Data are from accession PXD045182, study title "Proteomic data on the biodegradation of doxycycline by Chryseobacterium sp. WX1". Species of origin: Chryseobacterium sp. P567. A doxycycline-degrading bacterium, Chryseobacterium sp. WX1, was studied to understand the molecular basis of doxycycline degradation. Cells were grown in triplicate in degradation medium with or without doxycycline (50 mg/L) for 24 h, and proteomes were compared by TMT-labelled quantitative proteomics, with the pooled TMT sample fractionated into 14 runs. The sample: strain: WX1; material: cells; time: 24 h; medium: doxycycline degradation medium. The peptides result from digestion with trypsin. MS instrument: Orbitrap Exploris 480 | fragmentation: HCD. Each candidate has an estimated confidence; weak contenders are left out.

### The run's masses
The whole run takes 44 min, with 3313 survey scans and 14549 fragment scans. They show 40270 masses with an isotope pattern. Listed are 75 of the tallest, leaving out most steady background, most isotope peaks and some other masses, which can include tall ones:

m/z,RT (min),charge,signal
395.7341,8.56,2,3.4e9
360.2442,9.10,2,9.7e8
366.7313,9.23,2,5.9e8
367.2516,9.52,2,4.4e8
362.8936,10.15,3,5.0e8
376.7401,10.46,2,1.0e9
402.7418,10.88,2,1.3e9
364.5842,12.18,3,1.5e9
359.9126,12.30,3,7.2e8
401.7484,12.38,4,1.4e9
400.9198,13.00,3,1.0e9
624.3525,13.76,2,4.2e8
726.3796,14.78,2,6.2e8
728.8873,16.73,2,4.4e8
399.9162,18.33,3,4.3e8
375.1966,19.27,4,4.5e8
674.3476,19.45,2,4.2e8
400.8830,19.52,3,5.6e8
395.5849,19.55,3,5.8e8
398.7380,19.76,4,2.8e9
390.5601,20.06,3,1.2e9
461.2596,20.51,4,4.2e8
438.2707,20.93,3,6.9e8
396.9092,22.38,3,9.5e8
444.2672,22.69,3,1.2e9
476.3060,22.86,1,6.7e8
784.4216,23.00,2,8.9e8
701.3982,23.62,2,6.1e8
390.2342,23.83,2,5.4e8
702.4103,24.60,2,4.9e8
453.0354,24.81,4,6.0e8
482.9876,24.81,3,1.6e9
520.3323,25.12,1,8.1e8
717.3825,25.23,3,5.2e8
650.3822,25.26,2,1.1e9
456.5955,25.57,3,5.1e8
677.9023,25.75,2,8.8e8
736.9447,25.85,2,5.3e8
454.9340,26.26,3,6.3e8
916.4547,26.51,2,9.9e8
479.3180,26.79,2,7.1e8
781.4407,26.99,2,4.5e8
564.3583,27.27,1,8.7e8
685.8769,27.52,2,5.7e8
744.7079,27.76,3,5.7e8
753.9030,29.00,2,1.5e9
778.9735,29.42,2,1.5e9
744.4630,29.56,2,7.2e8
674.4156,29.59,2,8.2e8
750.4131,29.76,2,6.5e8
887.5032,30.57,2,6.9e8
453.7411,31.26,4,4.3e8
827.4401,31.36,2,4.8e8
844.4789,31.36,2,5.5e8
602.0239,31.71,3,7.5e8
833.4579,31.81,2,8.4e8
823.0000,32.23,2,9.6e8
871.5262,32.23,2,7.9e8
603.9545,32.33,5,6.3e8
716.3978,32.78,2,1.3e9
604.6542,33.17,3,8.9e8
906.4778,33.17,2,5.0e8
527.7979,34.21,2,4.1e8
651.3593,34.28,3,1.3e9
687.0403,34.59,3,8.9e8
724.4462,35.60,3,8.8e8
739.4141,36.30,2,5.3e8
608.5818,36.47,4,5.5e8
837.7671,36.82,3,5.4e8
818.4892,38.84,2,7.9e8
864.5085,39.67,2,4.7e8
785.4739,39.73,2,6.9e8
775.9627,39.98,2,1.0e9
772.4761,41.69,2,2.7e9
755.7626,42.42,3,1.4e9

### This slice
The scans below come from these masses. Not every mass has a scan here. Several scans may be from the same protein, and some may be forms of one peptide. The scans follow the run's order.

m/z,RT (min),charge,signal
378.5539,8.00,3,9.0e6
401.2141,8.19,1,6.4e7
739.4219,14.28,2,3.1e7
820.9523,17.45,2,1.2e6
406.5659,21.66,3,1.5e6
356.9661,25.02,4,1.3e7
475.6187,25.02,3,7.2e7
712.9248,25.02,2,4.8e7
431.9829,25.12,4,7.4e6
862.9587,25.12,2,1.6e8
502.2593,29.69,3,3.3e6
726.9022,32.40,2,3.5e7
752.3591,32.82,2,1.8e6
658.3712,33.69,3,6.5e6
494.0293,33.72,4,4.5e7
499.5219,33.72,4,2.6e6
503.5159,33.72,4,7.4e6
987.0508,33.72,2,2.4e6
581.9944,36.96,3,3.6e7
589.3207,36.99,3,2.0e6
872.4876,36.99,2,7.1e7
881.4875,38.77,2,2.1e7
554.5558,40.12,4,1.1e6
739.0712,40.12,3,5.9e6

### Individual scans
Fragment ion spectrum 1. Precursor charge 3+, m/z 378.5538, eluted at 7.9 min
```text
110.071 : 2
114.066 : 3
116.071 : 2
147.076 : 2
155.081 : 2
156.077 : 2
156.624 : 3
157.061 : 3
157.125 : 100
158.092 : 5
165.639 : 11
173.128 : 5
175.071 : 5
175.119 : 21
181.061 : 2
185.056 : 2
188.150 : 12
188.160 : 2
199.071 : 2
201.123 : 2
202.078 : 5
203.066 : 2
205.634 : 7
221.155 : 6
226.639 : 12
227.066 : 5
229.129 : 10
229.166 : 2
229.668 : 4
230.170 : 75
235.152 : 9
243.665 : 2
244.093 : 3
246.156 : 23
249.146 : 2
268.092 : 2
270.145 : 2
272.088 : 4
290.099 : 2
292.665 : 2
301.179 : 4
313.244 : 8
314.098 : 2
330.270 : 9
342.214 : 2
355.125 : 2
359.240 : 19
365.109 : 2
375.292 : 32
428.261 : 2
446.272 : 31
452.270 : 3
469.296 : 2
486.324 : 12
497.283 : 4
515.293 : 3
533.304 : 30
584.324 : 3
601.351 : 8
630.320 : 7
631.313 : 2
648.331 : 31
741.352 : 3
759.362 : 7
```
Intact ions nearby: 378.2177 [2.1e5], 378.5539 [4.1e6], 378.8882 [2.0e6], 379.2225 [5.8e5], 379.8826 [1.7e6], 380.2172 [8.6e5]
Candidate peptides:
1) [TMT6plex]-KQDSSIAR, probability 85%
2) K[TMT6plex]QDSSIAR, probability 10%
Protein: Large ribosomal subunit protein uL22 (rplV, A0A0N0ZX59, Chryseobacterium indologenes)
Assignments for the leading candidate:
* 230.170 = intact tag
* 648.331 = y6
* 446.272 = y4
* 533.304 = y5
* 246.156 = y2
* 175.119 = y1
* 359.240 = y3
* 486.324 = b2
* 229.129 = y2-NH3
* 330.270 = a1
* 235.152 = b2-NH3²⁺
* 601.351 = b3
* 759.362 = y7-NH3
* 630.320 = y6-H2O
* 173.128 = internal-SI-CO
* 158.092 = y1-NH3
* 175.071 = internal-SS
* 272.088 = internal-DSS-H2O
* 301.179 = b3²⁺
* 157.061 = internal-SS-H2O
* 244.093 = internal-QD
* 515.293 = y5-H2O
* 584.324 = b3-NH3
* 292.665 = b3-NH3²⁺
* 201.123 = internal-SI
* 469.296 = b2-NH3
* 243.665 = b2²⁺
* 428.261 = y4-H2O
* 203.066 = internal-DS
* 342.214 = y3-NH3
* 185.056 = internal-DS-H2O
* 290.099 = internal-DSS
* 147.076 = internal-SS-CO

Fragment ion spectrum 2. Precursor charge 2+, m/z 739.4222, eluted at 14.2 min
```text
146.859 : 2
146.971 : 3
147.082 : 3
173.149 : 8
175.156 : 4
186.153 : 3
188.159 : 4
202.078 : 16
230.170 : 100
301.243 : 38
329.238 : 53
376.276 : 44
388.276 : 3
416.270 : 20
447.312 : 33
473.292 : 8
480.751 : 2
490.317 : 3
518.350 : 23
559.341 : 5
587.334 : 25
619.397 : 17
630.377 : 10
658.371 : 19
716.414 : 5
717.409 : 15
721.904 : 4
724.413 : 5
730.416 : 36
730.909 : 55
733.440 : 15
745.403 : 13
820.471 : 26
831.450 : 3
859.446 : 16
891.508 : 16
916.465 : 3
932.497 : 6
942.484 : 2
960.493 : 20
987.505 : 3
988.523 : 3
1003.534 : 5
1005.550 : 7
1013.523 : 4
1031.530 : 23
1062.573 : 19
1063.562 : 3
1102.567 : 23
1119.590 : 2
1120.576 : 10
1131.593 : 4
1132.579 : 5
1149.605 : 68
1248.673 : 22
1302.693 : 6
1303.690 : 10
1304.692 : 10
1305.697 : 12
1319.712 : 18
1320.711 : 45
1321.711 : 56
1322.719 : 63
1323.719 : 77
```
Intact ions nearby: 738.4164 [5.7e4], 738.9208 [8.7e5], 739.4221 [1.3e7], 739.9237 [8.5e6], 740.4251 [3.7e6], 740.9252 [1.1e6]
Candidate peptides:
1) [TMT6plex]-VSGNASNTAAK[TMT6plex], probability 99%
Protein: SH3 domain-containing protein (EU348_04815, A0A411DJK0, Chryseobacterium indologenes)
Assignments:
* 230.170 = intact tag
* 1149.605 = y10
* 730.909 = precursor-NH3²⁺
* 329.238 = b1
* 376.276 = y1
* 301.243 = a1
* 730.416 = precursor-H2O²⁺
* 447.312 = y2
* 820.471 = y6
* 587.334 = b4
* 1102.567 = b10
* 1031.530 = b9
* 518.350 = y3
* 960.493 = b8
* 416.270 = b2
* 1062.573 = y9
* 658.371 = b5
* 619.397 = y4
* 891.508 = y7
* 859.446 = b7
* 733.440 = y5
* 717.409 = a6
* 745.403 = b6
* 630.377 = a5
* 473.292 = b3
* 1005.550 = y8
* 932.497 = a8
* 559.341 = a4
* 1003.534 = a9
* 1132.579 = y10-NH3
* 716.414 = y5-NH3
* 1013.523 = b9-H2O
* 1131.593 = y10-H2O
* 988.523 = y8-NH3
* 831.450 = a7
* 388.276 = a2
* 942.484 = b8-H2O

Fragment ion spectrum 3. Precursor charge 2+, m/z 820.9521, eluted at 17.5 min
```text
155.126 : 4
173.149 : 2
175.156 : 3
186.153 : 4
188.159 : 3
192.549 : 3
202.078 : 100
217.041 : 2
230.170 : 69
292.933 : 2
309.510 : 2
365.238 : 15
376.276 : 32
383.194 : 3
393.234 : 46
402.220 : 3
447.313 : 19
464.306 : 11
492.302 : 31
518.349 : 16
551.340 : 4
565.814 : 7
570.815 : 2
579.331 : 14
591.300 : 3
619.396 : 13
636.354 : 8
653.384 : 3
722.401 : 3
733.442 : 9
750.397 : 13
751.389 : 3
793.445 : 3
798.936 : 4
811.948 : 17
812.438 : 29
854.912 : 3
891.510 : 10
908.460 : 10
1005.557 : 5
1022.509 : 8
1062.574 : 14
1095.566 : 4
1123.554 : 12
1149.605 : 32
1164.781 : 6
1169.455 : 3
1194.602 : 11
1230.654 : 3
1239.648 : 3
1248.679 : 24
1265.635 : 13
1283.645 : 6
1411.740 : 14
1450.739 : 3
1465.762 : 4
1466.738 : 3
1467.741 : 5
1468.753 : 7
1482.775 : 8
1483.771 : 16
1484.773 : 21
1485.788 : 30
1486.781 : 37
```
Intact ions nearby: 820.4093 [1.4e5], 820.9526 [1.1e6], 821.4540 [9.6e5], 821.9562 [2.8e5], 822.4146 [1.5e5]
Against scan 2, this peptide measures about 163.06 Da heavier. Recurring here: that scan's y2, y3, y4, y5, y7, y8, y9 and y10. Moved by the same mass: that scan's b1 to 492.302 (b2 here), b2 to 579.331 (b3 here), b3 to 636.354 (b4 here), b4 to 750.397 (b5 here), b6 to 908.460 (b7 here).
Candidate peptides:
1) [TMT6plex]-YVSGNASNTAAK[TMT6plex], probability 99%
Protein: SH3 domain-containing protein (EU348_04815, A0A411DJK0, Chryseobacterium indologenes)
Assignments:
* 230.170 = intact tag
* 393.234 = b1
* 376.276 = y1
* 1149.605 = y10
* 492.302 = b2
* 812.438 = precursor-NH3²⁺
* 1248.679 = y11
* 447.313 = y2
* 811.948 = precursor-H2O²⁺
* 518.349 = y3
* 365.238 = a1
* 1062.574 = y9
* 579.331 = b3
* 619.396 = y4
* 1265.635 = b11
* 750.397 = b5
* 1123.554 = b9
* 1194.602 = b10
* 464.306 = a2
* 908.460 = b7
* 891.510 = y7
* 733.442 = y5
* 1022.509 = b8
* 636.354 = b4
* 1005.557 = y8
* 551.340 = a3
* 1095.566 = a9
* 722.401 = a5
* 1230.654 = y11-H2O

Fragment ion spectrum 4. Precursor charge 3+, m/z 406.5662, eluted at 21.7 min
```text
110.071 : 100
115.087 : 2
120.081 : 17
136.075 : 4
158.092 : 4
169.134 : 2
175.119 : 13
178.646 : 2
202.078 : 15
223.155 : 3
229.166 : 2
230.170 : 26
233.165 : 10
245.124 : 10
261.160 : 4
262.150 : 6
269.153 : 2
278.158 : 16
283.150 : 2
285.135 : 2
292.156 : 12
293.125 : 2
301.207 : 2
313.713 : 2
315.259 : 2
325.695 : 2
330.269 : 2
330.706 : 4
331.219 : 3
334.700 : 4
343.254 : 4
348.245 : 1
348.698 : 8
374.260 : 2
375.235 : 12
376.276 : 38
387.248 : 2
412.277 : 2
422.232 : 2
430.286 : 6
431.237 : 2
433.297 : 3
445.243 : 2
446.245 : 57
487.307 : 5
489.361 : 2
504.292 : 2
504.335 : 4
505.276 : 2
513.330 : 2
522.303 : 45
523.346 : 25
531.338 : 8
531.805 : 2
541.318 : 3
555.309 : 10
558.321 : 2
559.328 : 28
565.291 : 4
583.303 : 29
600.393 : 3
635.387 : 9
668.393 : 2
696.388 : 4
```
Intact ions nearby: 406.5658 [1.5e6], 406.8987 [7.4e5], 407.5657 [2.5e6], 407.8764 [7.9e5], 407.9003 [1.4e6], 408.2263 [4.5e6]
Candidate peptides:
1) [TMT6plex]-TDHIFISR, probability 98%
Protein: Adenylosuccinate synthetase (purA, A0A411DQU9, Chryseobacterium indologenes)
Assignments:
* 110.071 = imm(H)
* 446.245 = b2
* 522.303 = y4
* 583.303 = b3
* 230.170 = intact tag
* 120.081 = imm(F)
* 175.119 = y1
* 375.235 = y3
* 292.156 = b3²⁺
* 555.309 = a3
* 245.124 = y2-NH3
* 233.165 = internal-IF-CO
* 635.387 = y5
* 348.698 = b4²⁺
* 262.150 = y2
* 261.160 = internal-IF
* 565.291 = b3-H2O
* 696.388 = b4
* 158.092 = y1-NH3
* 331.219 = b1
* 505.276 = y4-NH3
* 668.393 = a4
* 504.292 = y4-H2O
* 283.150 = b3-H2O²⁺
* 422.232 = b5²⁺

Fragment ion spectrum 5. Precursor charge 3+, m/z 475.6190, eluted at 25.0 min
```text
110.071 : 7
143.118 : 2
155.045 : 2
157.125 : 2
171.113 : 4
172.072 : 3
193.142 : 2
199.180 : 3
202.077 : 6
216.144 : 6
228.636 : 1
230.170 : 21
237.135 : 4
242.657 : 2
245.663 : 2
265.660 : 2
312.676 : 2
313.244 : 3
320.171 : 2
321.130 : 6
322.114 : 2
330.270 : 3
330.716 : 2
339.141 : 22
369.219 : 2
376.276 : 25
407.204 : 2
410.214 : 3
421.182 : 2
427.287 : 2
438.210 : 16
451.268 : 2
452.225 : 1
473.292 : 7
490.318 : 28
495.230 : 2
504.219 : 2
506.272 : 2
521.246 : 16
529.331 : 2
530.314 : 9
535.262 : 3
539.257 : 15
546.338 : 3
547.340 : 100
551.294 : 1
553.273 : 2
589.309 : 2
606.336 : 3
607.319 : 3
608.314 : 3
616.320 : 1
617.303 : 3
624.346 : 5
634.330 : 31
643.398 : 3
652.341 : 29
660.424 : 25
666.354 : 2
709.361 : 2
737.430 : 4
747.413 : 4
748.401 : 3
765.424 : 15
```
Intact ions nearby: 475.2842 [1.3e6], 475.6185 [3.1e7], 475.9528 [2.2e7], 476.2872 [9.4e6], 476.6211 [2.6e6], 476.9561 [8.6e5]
Candidate peptides:
1) SNHVTLILGNK[TMT6plex], probability 99%
Protein: Large ribosomal subunit protein uL22 (rplV, A0A0N0ZX59, Chryseobacterium indologenes)
Assignments:
* 547.340 = y3
* 634.330 = b6-H2O
* 652.341 = b6
* 490.318 = y2
* 660.424 = y4
* 376.276 = y1
* 339.141 = b3
* 230.170 = intact tag
* 521.246 = b5-H2O
* 438.210 = b4
* 539.257 = b5
* 765.424 = b7
* 530.314 = y3-NH3
* 473.292 = y2-NH3
* 110.071 = imm(H)
* 321.130 = b3-H2O
* 624.346 = a6
* 747.413 = b7-H2O
* 171.113 = internal-LG
* 737.430 = a7
* 237.135 = internal-HV
* 410.214 = a4
* 643.398 = y4-NH3
* 172.072 = internal-GN
* 748.401 = b7-NH3
* 421.182 = b4-NH3
* 322.114 = b3-NH3
* 245.663 = y2²⁺
* 451.268 = internal-HVTL
* 143.118 = internal-LG-CO
* 265.660 = y3-NH3²⁺
* 330.716 = y4²⁺
* 529.331 = y3-H2O
* 452.225 = internal-NHVT

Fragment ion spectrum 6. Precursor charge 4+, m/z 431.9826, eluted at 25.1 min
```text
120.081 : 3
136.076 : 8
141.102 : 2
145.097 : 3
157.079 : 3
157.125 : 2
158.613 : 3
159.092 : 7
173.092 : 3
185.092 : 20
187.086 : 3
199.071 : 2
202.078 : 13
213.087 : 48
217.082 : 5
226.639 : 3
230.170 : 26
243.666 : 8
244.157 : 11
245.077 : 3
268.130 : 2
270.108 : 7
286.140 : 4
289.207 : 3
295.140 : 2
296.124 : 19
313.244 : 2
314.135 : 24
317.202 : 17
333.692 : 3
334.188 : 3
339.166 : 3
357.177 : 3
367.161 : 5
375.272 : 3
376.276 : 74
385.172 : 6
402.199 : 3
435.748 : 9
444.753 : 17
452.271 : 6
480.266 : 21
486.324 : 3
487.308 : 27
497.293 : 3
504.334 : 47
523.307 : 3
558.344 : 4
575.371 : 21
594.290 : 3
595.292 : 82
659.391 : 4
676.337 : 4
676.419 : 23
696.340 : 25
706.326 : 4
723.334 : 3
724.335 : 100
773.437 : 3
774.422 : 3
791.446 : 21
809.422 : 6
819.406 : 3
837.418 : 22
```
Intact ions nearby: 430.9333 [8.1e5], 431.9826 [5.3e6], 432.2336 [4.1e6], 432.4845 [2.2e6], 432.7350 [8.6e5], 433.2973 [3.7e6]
Candidate peptides:
1) [TMT6plex]-SYDELPDTAQK[TMT6plex], probability 99%
Protein: Adenylosuccinate synthetase (purA, A0A411DQU9, Chryseobacterium indologenes)
Assignments:
* 724.335 = b4
* 595.292 = b3
* 376.276 = y1
* 213.087 = internal-PD
* 504.334 = y2
* 487.308 = y2-NH3
* 230.170 = intact tag
* 696.340 = a4
* 314.135 = internal-PDT
* 676.419 = y4
* 837.418 = b5
* 575.371 = y3
* 791.446 = y5
* 480.266 = b2
* 185.092 = internal-PD-CO
* 296.124 = internal-PDT-H2O
* 444.753 = y6²⁺
* 317.202 = b1
* 244.157 = y2-NH3²⁺
* 435.748 = y6-H2O²⁺
* 136.076 = imm(Y)
* 452.271 = a2
* 385.172 = internal-PDTA
* 809.422 = a5
* 217.082 = internal-DT
* 706.326 = b4-H2O
* 659.391 = y4-NH3
* 558.344 = y3-NH3
* 773.437 = y5-H2O
* 289.207 = a1
* 245.077 = internal-DE
* 486.324 = y2-H2O
* 145.097 = internal-TA-CO
* 173.092 = internal-TA
* 819.406 = b5-H2O
* 774.422 = y5-NH3
* 199.071 = internal-DT-H2O

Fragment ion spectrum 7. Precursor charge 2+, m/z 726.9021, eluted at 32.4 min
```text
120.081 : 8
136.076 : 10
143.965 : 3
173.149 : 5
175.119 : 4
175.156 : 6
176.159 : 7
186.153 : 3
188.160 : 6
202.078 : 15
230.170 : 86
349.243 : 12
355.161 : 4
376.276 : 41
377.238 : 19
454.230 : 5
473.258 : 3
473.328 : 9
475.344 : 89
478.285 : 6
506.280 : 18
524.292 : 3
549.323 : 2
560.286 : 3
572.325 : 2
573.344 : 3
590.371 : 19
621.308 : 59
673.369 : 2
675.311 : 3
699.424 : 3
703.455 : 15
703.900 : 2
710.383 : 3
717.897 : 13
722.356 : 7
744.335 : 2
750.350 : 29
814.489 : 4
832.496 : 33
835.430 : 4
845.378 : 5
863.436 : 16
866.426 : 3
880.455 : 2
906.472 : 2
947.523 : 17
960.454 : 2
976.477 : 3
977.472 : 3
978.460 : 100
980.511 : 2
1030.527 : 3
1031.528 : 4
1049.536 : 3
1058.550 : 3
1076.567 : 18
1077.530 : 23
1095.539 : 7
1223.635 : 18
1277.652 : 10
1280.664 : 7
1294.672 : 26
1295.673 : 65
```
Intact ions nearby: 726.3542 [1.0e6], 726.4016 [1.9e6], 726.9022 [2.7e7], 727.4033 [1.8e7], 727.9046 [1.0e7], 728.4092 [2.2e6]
Candidate peptides:
1) [TMT6plex]-FEDELDVK[TMT6plex], probability 99%
Protein: LysR family transcriptional regulator (EG352_13535, A0A1Z3W5J5, Chryseobacterium indologenes)
Assignments:
* 978.460 = b6
* 475.344 = y2
* 230.170 = intact tag
* 621.308 = b3
* 376.276 = y1
* 832.496 = y5
* 750.350 = b4
* 1077.530 = b7
* 590.371 = y3
* 377.238 = b1
* 1076.567 = y7
* 506.280 = b2
* 947.523 = y6
* 863.436 = b5
* 703.455 = y4
* 717.897 = precursor-H2O²⁺
* 349.243 = a1
* 120.081 = imm(F)
* 722.356 = a4
* 478.285 = a2
* 814.489 = y5-H2O
* 1049.536 = a7
* 1058.550 = y7-H2O
* 573.344 = y3-NH3
* 960.454 = b6-H2O

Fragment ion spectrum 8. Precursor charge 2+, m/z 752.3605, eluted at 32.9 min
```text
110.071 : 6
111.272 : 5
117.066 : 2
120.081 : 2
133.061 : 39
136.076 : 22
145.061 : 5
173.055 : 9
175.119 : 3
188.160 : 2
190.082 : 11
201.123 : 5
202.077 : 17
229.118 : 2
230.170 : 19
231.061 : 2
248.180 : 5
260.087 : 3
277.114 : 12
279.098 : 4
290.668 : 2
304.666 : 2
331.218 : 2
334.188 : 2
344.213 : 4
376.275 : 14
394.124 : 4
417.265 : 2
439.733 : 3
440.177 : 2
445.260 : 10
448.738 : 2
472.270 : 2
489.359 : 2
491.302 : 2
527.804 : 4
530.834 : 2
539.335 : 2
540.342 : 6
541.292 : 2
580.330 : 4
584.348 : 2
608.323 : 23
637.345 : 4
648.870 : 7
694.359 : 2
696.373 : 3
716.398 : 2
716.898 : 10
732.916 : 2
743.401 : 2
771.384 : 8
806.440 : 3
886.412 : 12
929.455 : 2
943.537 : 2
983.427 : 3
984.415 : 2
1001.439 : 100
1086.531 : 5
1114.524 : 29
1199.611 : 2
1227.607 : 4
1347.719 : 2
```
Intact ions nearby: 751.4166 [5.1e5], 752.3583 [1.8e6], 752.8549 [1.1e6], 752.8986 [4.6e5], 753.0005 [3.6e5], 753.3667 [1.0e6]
Candidate peptides:
1) [TMT6plex]-NTYYDDLISGN, probability 99%
Protein: GH3 auxin-responsive promoter family protein (EG352_16445, A0AAD0YXP5, Chryseobacterium indologenes)
Assignments:
* 1001.439 = b6
* 133.061 = y1
* 1114.524 = b7
* 608.323 = b3
* 136.076 = imm(Y)
* 230.170 = intact tag
* 886.412 = b5
* 277.114 = y3
* 190.082 = y2
* 445.260 = b2
* 173.055 = y2-NH3
* 771.384 = b4
* 145.061 = internal-SG
* 1086.531 = a7
* 201.123 = internal-IS
* 344.213 = b1
* 279.098 = internal-YD
* 394.124 = internal-YDD
* 1227.607 = b8
* 580.330 = a3
* 260.087 = y3-NH3
* 983.427 = b6-H2O
* 117.066 = internal-SG-CO
* 417.265 = a2
* 1199.611 = a8
* 984.415 = b6-NH3
* 229.118 = internal-DL
* 231.061 = internal-DD

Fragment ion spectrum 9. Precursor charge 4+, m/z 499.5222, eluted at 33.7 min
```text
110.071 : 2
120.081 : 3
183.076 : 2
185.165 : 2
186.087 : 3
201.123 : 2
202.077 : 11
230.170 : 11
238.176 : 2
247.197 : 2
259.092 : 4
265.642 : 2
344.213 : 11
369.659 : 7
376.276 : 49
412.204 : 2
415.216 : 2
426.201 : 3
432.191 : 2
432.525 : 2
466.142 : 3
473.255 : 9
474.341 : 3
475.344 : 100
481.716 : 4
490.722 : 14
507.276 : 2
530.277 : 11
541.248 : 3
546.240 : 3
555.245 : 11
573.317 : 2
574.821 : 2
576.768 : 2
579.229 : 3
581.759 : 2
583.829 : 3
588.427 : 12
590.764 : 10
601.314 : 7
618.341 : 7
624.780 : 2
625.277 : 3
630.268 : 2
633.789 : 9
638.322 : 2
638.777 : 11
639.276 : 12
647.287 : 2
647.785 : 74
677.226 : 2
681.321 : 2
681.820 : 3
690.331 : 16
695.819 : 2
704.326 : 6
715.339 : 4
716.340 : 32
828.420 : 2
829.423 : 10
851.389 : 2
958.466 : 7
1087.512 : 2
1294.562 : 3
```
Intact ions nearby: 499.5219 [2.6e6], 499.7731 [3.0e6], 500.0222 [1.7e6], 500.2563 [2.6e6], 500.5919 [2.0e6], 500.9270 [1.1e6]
Candidate peptides:
1) [TMT6plex]-NEGADIEEANLIVK[TMT6plex] with a sodium ion in place of a proton (+21.982 Da); the site is not settled, probability 90%
Protein: Large ribosomal subunit protein uL22 (rplV, A0A0N0ZX59, Chryseobacterium indologenes)
Assignments:
* 475.344 = y2
* 376.276 = y1
* 716.340 = b5
* 588.427 = y3
* 530.277 = b3
* 230.170 = intact tag
* 344.213 = b1
* 829.423 = b6
* 473.255 = b2
* 958.466 = b7
* 601.314 = b4
* 583.829 = y8²⁺
* 1294.562 = b10
* 186.087 = internal-AN
* 573.317 = a4
* 238.176 = y2²⁺

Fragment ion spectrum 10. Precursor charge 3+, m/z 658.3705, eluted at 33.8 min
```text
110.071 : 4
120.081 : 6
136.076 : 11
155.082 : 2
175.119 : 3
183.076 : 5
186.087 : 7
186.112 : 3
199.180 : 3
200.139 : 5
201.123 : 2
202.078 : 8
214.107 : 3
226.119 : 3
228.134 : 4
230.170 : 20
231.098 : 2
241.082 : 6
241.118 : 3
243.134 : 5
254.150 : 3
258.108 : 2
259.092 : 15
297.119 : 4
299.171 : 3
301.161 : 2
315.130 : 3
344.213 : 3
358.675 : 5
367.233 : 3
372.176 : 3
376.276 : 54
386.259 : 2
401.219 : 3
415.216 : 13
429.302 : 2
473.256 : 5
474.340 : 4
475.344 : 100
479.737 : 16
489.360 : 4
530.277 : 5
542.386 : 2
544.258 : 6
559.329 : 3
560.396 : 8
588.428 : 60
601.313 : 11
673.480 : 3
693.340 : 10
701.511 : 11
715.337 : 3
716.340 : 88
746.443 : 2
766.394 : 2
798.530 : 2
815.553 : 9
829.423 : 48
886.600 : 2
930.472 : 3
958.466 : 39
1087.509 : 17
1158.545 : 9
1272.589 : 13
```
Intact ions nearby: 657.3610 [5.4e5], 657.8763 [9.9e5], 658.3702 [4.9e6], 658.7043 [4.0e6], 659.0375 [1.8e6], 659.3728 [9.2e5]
Against scan 9, the neutral mass is about 21.97 Da lighter. Recurring here: that scan's b3, b4, b5, b6, b7, y1, y2 and y3. Moved by the same mass: scan 9's b10 to 1272.589.
Candidate peptides:
1) [TMT6plex]-NEGADIEEANLIVK[TMT6plex], probability 99%
Protein: Large ribosomal subunit protein uL22 (rplV, A0A0N0ZX59, Chryseobacterium indologenes)
Assignments:
* 475.344 = y2
* 716.340 = b5
* 588.428 = y3
* 376.276 = y1
* 829.423 = b6
* 958.466 = b7
* 230.170 = intact tag
* 1087.509 = b8
* 259.092 = internal-EE
* 1272.589 = b10
* 701.511 = y4
* 601.313 = b4
* 1158.545 = b9
* 815.553 = y5
* 186.087 = internal-AN
* 241.082 = internal-EE-H2O
* 473.256 = b2
* 200.139 = internal-NL-CO
* 243.134 = internal-IE
* 530.277 = b3
* 228.134 = internal-NL
* 297.119 = internal-EAN-H2O
* 344.213 = b1
* 315.130 = internal-EAN
* 299.171 = internal-ANL
* 372.176 = internal-IEE
* 930.472 = a7
* 798.530 = y5-NH3
* 258.108 = internal-EGA
* 231.098 = internal-EE-CO

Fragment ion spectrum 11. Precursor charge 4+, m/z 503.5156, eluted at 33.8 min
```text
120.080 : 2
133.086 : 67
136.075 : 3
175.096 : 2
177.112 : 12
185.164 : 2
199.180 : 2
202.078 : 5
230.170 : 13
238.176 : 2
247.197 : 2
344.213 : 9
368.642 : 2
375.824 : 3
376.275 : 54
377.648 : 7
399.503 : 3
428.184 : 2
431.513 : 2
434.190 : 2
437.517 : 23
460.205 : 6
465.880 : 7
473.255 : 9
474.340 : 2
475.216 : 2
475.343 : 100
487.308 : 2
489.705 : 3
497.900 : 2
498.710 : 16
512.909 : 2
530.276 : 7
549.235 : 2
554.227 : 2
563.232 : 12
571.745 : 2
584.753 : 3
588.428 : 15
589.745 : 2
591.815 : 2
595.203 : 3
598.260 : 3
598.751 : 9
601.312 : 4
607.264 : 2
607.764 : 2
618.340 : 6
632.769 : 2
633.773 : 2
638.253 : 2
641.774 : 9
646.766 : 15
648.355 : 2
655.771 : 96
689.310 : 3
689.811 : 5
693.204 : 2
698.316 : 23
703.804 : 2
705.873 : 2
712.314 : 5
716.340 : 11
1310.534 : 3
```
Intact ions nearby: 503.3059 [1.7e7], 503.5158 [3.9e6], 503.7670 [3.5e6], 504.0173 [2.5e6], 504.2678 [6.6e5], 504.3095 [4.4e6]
Candidate peptides: no confident match

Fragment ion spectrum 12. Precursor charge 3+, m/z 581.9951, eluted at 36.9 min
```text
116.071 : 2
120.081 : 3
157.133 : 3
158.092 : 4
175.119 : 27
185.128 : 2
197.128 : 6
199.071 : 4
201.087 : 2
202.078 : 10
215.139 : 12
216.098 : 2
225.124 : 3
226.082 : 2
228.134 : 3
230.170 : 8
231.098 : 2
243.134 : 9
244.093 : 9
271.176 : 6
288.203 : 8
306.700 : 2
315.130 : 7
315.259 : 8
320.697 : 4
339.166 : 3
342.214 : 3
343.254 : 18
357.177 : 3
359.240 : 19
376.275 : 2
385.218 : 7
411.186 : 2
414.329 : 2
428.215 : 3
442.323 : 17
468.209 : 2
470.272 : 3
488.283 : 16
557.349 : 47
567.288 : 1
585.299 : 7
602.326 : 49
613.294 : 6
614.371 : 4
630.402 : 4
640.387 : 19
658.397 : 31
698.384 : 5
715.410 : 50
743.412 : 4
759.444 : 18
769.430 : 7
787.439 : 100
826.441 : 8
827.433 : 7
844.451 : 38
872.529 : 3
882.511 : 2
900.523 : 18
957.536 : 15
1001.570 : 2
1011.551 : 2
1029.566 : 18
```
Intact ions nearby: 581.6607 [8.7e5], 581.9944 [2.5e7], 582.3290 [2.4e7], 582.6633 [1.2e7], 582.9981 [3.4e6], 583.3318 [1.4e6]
Candidate peptides:
1) [TMT6plex]-IVDTELELNEAIR, probability 99%
Protein: Adenylosuccinate synthetase (purA, A0A411DQU9, Chryseobacterium indologenes)
Assignments:
* 787.439 = b5
* 715.410 = y6
* 602.326 = y5
* 557.349 = b3
* 844.451 = y7
* 658.397 = b4
* 175.119 = y1
* 640.387 = b4-H2O
* 359.240 = y3
* 343.254 = b1
* 1029.566 = b7
* 759.444 = a5
* 900.523 = b6
* 442.323 = b2
* 488.283 = y4
* 957.536 = y8
* 215.139 = internal-EL-CO
* 243.134 = internal-EL
* 244.093 = internal-NE
* 230.170 = intact tag
* 826.441 = y7-H2O
* 315.259 = a1
* 288.203 = y2
* 585.299 = y5-NH3
* 315.130 = internal-NEA
* 769.430 = b5-H2O
* 827.433 = y7-NH3
* 271.176 = y2-NH3
* 698.384 = y6-NH3
* 630.402 = a4
* 158.092 = y1-NH3
* 470.272 = y4-H2O
* 228.134 = internal-LN
* 357.177 = internal-ELN
* 428.215 = internal-LNEA
* 342.214 = y3-NH3
* 872.529 = a6
* 157.133 = internal-AI-CO
* 339.166 = internal-ELN-H2O
* 225.124 = internal-EL-H2O
* 231.098 = internal-TE
* 226.082 = internal-NE-H2O
* 1001.570 = a7
* 882.511 = b6-H2O
* 185.128 = internal-AI
* 216.098 = internal-NE-CO
* 201.087 = internal-EA
* 414.329 = a2
* 1011.551 = b7-H2O

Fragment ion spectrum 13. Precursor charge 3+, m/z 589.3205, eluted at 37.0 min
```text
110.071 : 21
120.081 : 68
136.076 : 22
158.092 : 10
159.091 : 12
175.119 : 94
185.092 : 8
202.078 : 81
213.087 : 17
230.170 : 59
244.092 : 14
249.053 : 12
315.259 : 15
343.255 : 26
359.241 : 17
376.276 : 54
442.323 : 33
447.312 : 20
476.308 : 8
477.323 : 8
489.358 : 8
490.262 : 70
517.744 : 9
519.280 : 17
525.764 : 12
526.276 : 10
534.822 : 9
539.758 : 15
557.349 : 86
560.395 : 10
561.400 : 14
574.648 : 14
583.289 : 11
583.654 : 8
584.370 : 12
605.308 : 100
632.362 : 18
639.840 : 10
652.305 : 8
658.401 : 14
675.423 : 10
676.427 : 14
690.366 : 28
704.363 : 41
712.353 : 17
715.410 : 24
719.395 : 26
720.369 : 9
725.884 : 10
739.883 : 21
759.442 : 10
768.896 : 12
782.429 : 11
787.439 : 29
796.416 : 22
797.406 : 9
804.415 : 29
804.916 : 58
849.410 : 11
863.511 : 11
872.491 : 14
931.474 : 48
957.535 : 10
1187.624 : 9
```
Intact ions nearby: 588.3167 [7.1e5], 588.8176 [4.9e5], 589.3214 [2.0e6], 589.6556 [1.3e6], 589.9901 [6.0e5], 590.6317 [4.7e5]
Compared with scan 12, this peptide measures about 21.98 Da heavier. The peaks in common include that scan's b1, b2, b3, b4, b5, y1, y3 and y6.
Candidate peptides:
1) [TMT6plex]-IVDTELELNEAIR plus a sodium ion in place of a proton (+21.982 Da), site not determined, probability 90%
Protein: Adenylosuccinate synthetase (purA, A0A411DQU9, Chryseobacterium indologenes)
Assignments:
* 605.308 = y10²⁺
* 175.119 = y1
* 557.349 = b3
* 490.262 = y8²⁺
* 230.170 = intact tag
* 442.323 = b2
* 787.439 = b5
* 343.255 = b1
* 715.410 = y6
* 359.241 = y3
* 712.353 = y12²⁺
* 315.259 = a1
* 658.401 = b4
* 849.410 = y7-NH3
* 158.092 = y1-NH3
* 759.442 = a5

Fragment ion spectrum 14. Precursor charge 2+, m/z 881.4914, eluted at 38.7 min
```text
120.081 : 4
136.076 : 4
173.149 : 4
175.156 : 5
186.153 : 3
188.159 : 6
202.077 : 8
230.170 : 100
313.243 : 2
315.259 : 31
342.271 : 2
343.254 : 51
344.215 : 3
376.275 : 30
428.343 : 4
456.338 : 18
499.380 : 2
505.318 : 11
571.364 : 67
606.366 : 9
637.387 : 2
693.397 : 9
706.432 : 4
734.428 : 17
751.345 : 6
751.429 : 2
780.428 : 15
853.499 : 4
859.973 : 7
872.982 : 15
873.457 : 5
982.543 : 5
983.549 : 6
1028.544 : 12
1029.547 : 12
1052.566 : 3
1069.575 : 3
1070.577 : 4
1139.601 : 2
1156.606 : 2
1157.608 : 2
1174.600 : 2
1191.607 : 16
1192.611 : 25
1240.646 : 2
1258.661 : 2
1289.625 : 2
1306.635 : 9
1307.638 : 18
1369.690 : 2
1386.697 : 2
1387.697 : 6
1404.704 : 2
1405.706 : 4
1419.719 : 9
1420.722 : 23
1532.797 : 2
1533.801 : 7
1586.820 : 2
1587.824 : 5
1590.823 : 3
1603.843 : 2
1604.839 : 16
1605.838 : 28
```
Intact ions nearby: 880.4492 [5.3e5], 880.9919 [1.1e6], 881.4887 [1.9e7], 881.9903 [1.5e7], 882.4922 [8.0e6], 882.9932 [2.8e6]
Candidate peptides:
1) [TMT6plex]-IIDYFTSSTEK[TMT6plex], probability 99%
Protein: Adenylosuccinate synthetase (purA, A0A411DQU9, Chryseobacterium indologenes)
Assignments:
* 230.170 = intact tag
* 571.364 = b3
* 343.254 = b1
* 315.259 = a1
* 376.275 = y1
* 456.338 = b2
* 734.428 = b4
* 1191.607 = y8
* 780.428 = y5
* 1029.547 = y7 M+1
* 1028.544 = y7
* 505.318 = y2
* 693.397 = y4
* 1419.719 = y10
* 1306.635 = y9
* 606.366 = y3
* 982.543 = b6
* 136.076 = imm(Y)
* 706.432 = a4
* 120.081 = imm(F)
* 428.343 = a2
* 1069.575 = b7
* 1157.608 = b8 M+1
* 1386.697 = b10
* 1156.606 = b8

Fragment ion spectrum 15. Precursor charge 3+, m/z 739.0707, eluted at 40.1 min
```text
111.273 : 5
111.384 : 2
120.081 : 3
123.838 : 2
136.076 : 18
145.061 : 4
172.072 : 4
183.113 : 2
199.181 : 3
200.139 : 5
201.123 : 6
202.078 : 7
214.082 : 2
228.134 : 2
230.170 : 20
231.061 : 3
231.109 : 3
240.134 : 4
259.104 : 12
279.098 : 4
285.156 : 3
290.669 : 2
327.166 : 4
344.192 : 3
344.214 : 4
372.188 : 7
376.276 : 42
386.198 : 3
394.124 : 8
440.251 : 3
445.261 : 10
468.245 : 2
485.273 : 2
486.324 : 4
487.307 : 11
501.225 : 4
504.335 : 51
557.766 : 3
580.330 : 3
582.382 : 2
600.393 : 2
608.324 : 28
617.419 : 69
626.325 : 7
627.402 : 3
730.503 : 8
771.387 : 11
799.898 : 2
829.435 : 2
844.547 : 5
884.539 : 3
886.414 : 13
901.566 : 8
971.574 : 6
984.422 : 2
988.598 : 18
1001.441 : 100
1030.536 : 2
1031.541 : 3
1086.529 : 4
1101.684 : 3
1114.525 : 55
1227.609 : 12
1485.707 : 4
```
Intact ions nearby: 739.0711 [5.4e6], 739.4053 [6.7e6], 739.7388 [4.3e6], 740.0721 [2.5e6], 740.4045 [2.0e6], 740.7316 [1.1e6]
Against scan 8, this peptide measures about 711.48 Da heavier. Recurring here: scan 8's b1, b2, b3, b4, b5, b6, b7 and b8. Shifted by that mass: that scan's y1 to 844.547 (y5 here), y2 to 901.566 (y6 here), y3 to 988.598 (y7 here).
Candidate peptides:
1) [TMT6plex]-NTYYDDLISGNILQK[TMT6plex], probability 99%
Protein: GH3 auxin-responsive promoter family protein (EG352_16445, A0AAD0YXP5, Chryseobacterium indologenes)
Assignments:
* 1001.441 = b6
* 617.419 = y3
* 1114.525 = b7
* 504.335 = y2
* 376.276 = y1
* 608.324 = b3
* 230.170 = intact tag
* 136.076 = imm(Y)
* 988.598 = y7
* 886.414 = b5
* 259.104 = internal-SGN
* 1227.609 = b8
* 487.307 = y2-NH3
* 771.387 = b4
* 445.261 = b2
* 901.566 = y6
* 730.503 = y4
* 394.124 = internal-YDD
* 372.188 = internal-ISGN
* 971.574 = y7-NH3
* 201.123 = internal-IS
* 844.547 = y5
* 200.139 = internal-NI-CO
* 486.324 = y2-H2O
* 279.098 = internal-YD
* 1485.707 = b11
* 145.061 = internal-SG
* 1086.529 = a7
* 172.072 = internal-GN
* 344.214 = b1
* 285.156 = internal-GNI
* 231.061 = internal-DD
* 884.539 = y6-NH3
* 1101.684 = y8
* 580.330 = a3
* 228.134 = internal-NI
* 600.393 = y3-NH3
* 183.113 = internal-IS-H2O
* 984.422 = b6-NH3

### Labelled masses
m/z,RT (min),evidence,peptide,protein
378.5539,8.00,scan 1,[TMT6plex]-KQDSSIAR (site uncertain),rplV
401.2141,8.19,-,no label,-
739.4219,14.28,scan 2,[TMT6plex]-VSGNASNTAAK[TMT6plex],SH3 domain-containing protein (A0A411DJK0)
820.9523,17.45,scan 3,[TMT6plex]-YVSGNASNTAAK[TMT6plex],SH3 domain-containing protein (A0A411DJK0)
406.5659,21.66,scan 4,[TMT6plex]-TDHIFISR,purA
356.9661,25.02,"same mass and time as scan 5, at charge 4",SNHVTLILGNK[TMT6plex],rplV
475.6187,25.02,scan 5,SNHVTLILGNK[TMT6plex],rplV
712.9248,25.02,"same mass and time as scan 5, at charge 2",SNHVTLILGNK[TMT6plex],rplV
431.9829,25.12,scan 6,[TMT6plex]-SYDELPDTAQK[TMT6plex],purA
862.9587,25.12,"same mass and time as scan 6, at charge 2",[TMT6plex]-SYDELPDTAQK[TMT6plex],purA
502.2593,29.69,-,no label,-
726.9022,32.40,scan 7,[TMT6plex]-FEDELDVK[TMT6plex],LysR family transcriptional regulator (A0A1Z3W5J5)
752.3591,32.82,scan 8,[TMT6plex]-NTYYDDLISGN,GH3 auxin-responsive promoter family protein (A0AAD0YXP5)
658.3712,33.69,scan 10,[TMT6plex]-NEGADIEEANLIVK[TMT6plex],rplV
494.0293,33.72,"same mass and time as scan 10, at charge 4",[TMT6plex]-NEGADIEEANLIVK[TMT6plex],rplV
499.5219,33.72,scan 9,[TMT6plex]-NEGADIEEANLIVK[TMT6plex] + a sodium ion in place of a proton (+21.982 Da) (site open),rplV
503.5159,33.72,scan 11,no label,-
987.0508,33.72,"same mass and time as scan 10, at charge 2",[TMT6plex]-NEGADIEEANLIVK[TMT6plex],rplV
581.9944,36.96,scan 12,[TMT6plex]-IVDTELELNEAIR,purA
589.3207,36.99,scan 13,"[TMT6plex]-IVDTELELNEAIR plus a sodium ion in place of a proton (+21.982 Da), site not determined",purA
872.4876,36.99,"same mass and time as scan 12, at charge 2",[TMT6plex]-IVDTELELNEAIR,purA
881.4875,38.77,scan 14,[TMT6plex]-IIDYFTSSTEK[TMT6plex],purA
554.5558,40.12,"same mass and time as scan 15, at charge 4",[TMT6plex]-NTYYDDLISGNILQK[TMT6plex],GH3 auxin-responsive promoter family protein (A0AAD0YXP5)
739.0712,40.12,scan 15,[TMT6plex]-NTYYDDLISGNILQK[TMT6plex],GH3 auxin-responsive promoter family protein (A0AAD0YXP5)

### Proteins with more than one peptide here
- Scans 1, 5, 9 and 10: 3 peptides of Large ribosomal subunit protein uL22 (rplV, A0A0N0ZX59, Chryseobacterium indologenes). These scans cover residues 5-12, 79-92 and 120-130 of its 132 residues.
- Scans 2 and 3: 2 peptides of SH3 domain-containing protein (EU348_04815, A0A411DJK0, Chryseobacterium indologenes). These scans cover residues 33-44 of its 139 residues.
- Scans 4, 6, 12, 13 and 14: 4 peptides of Adenylosuccinate synthetase (purA, A0A411DQU9, Chryseobacterium indologenes). These scans cover residues 93-100, 200-212, 353-363 and 386-396 of its 428 residues.
- Scans 8 and 15: 2 peptides of GH3 auxin-responsive promoter family protein (EG352_16445, A0AAD0YXP5, Chryseobacterium indologenes). These scans cover residues 440-454 of its 499 residues.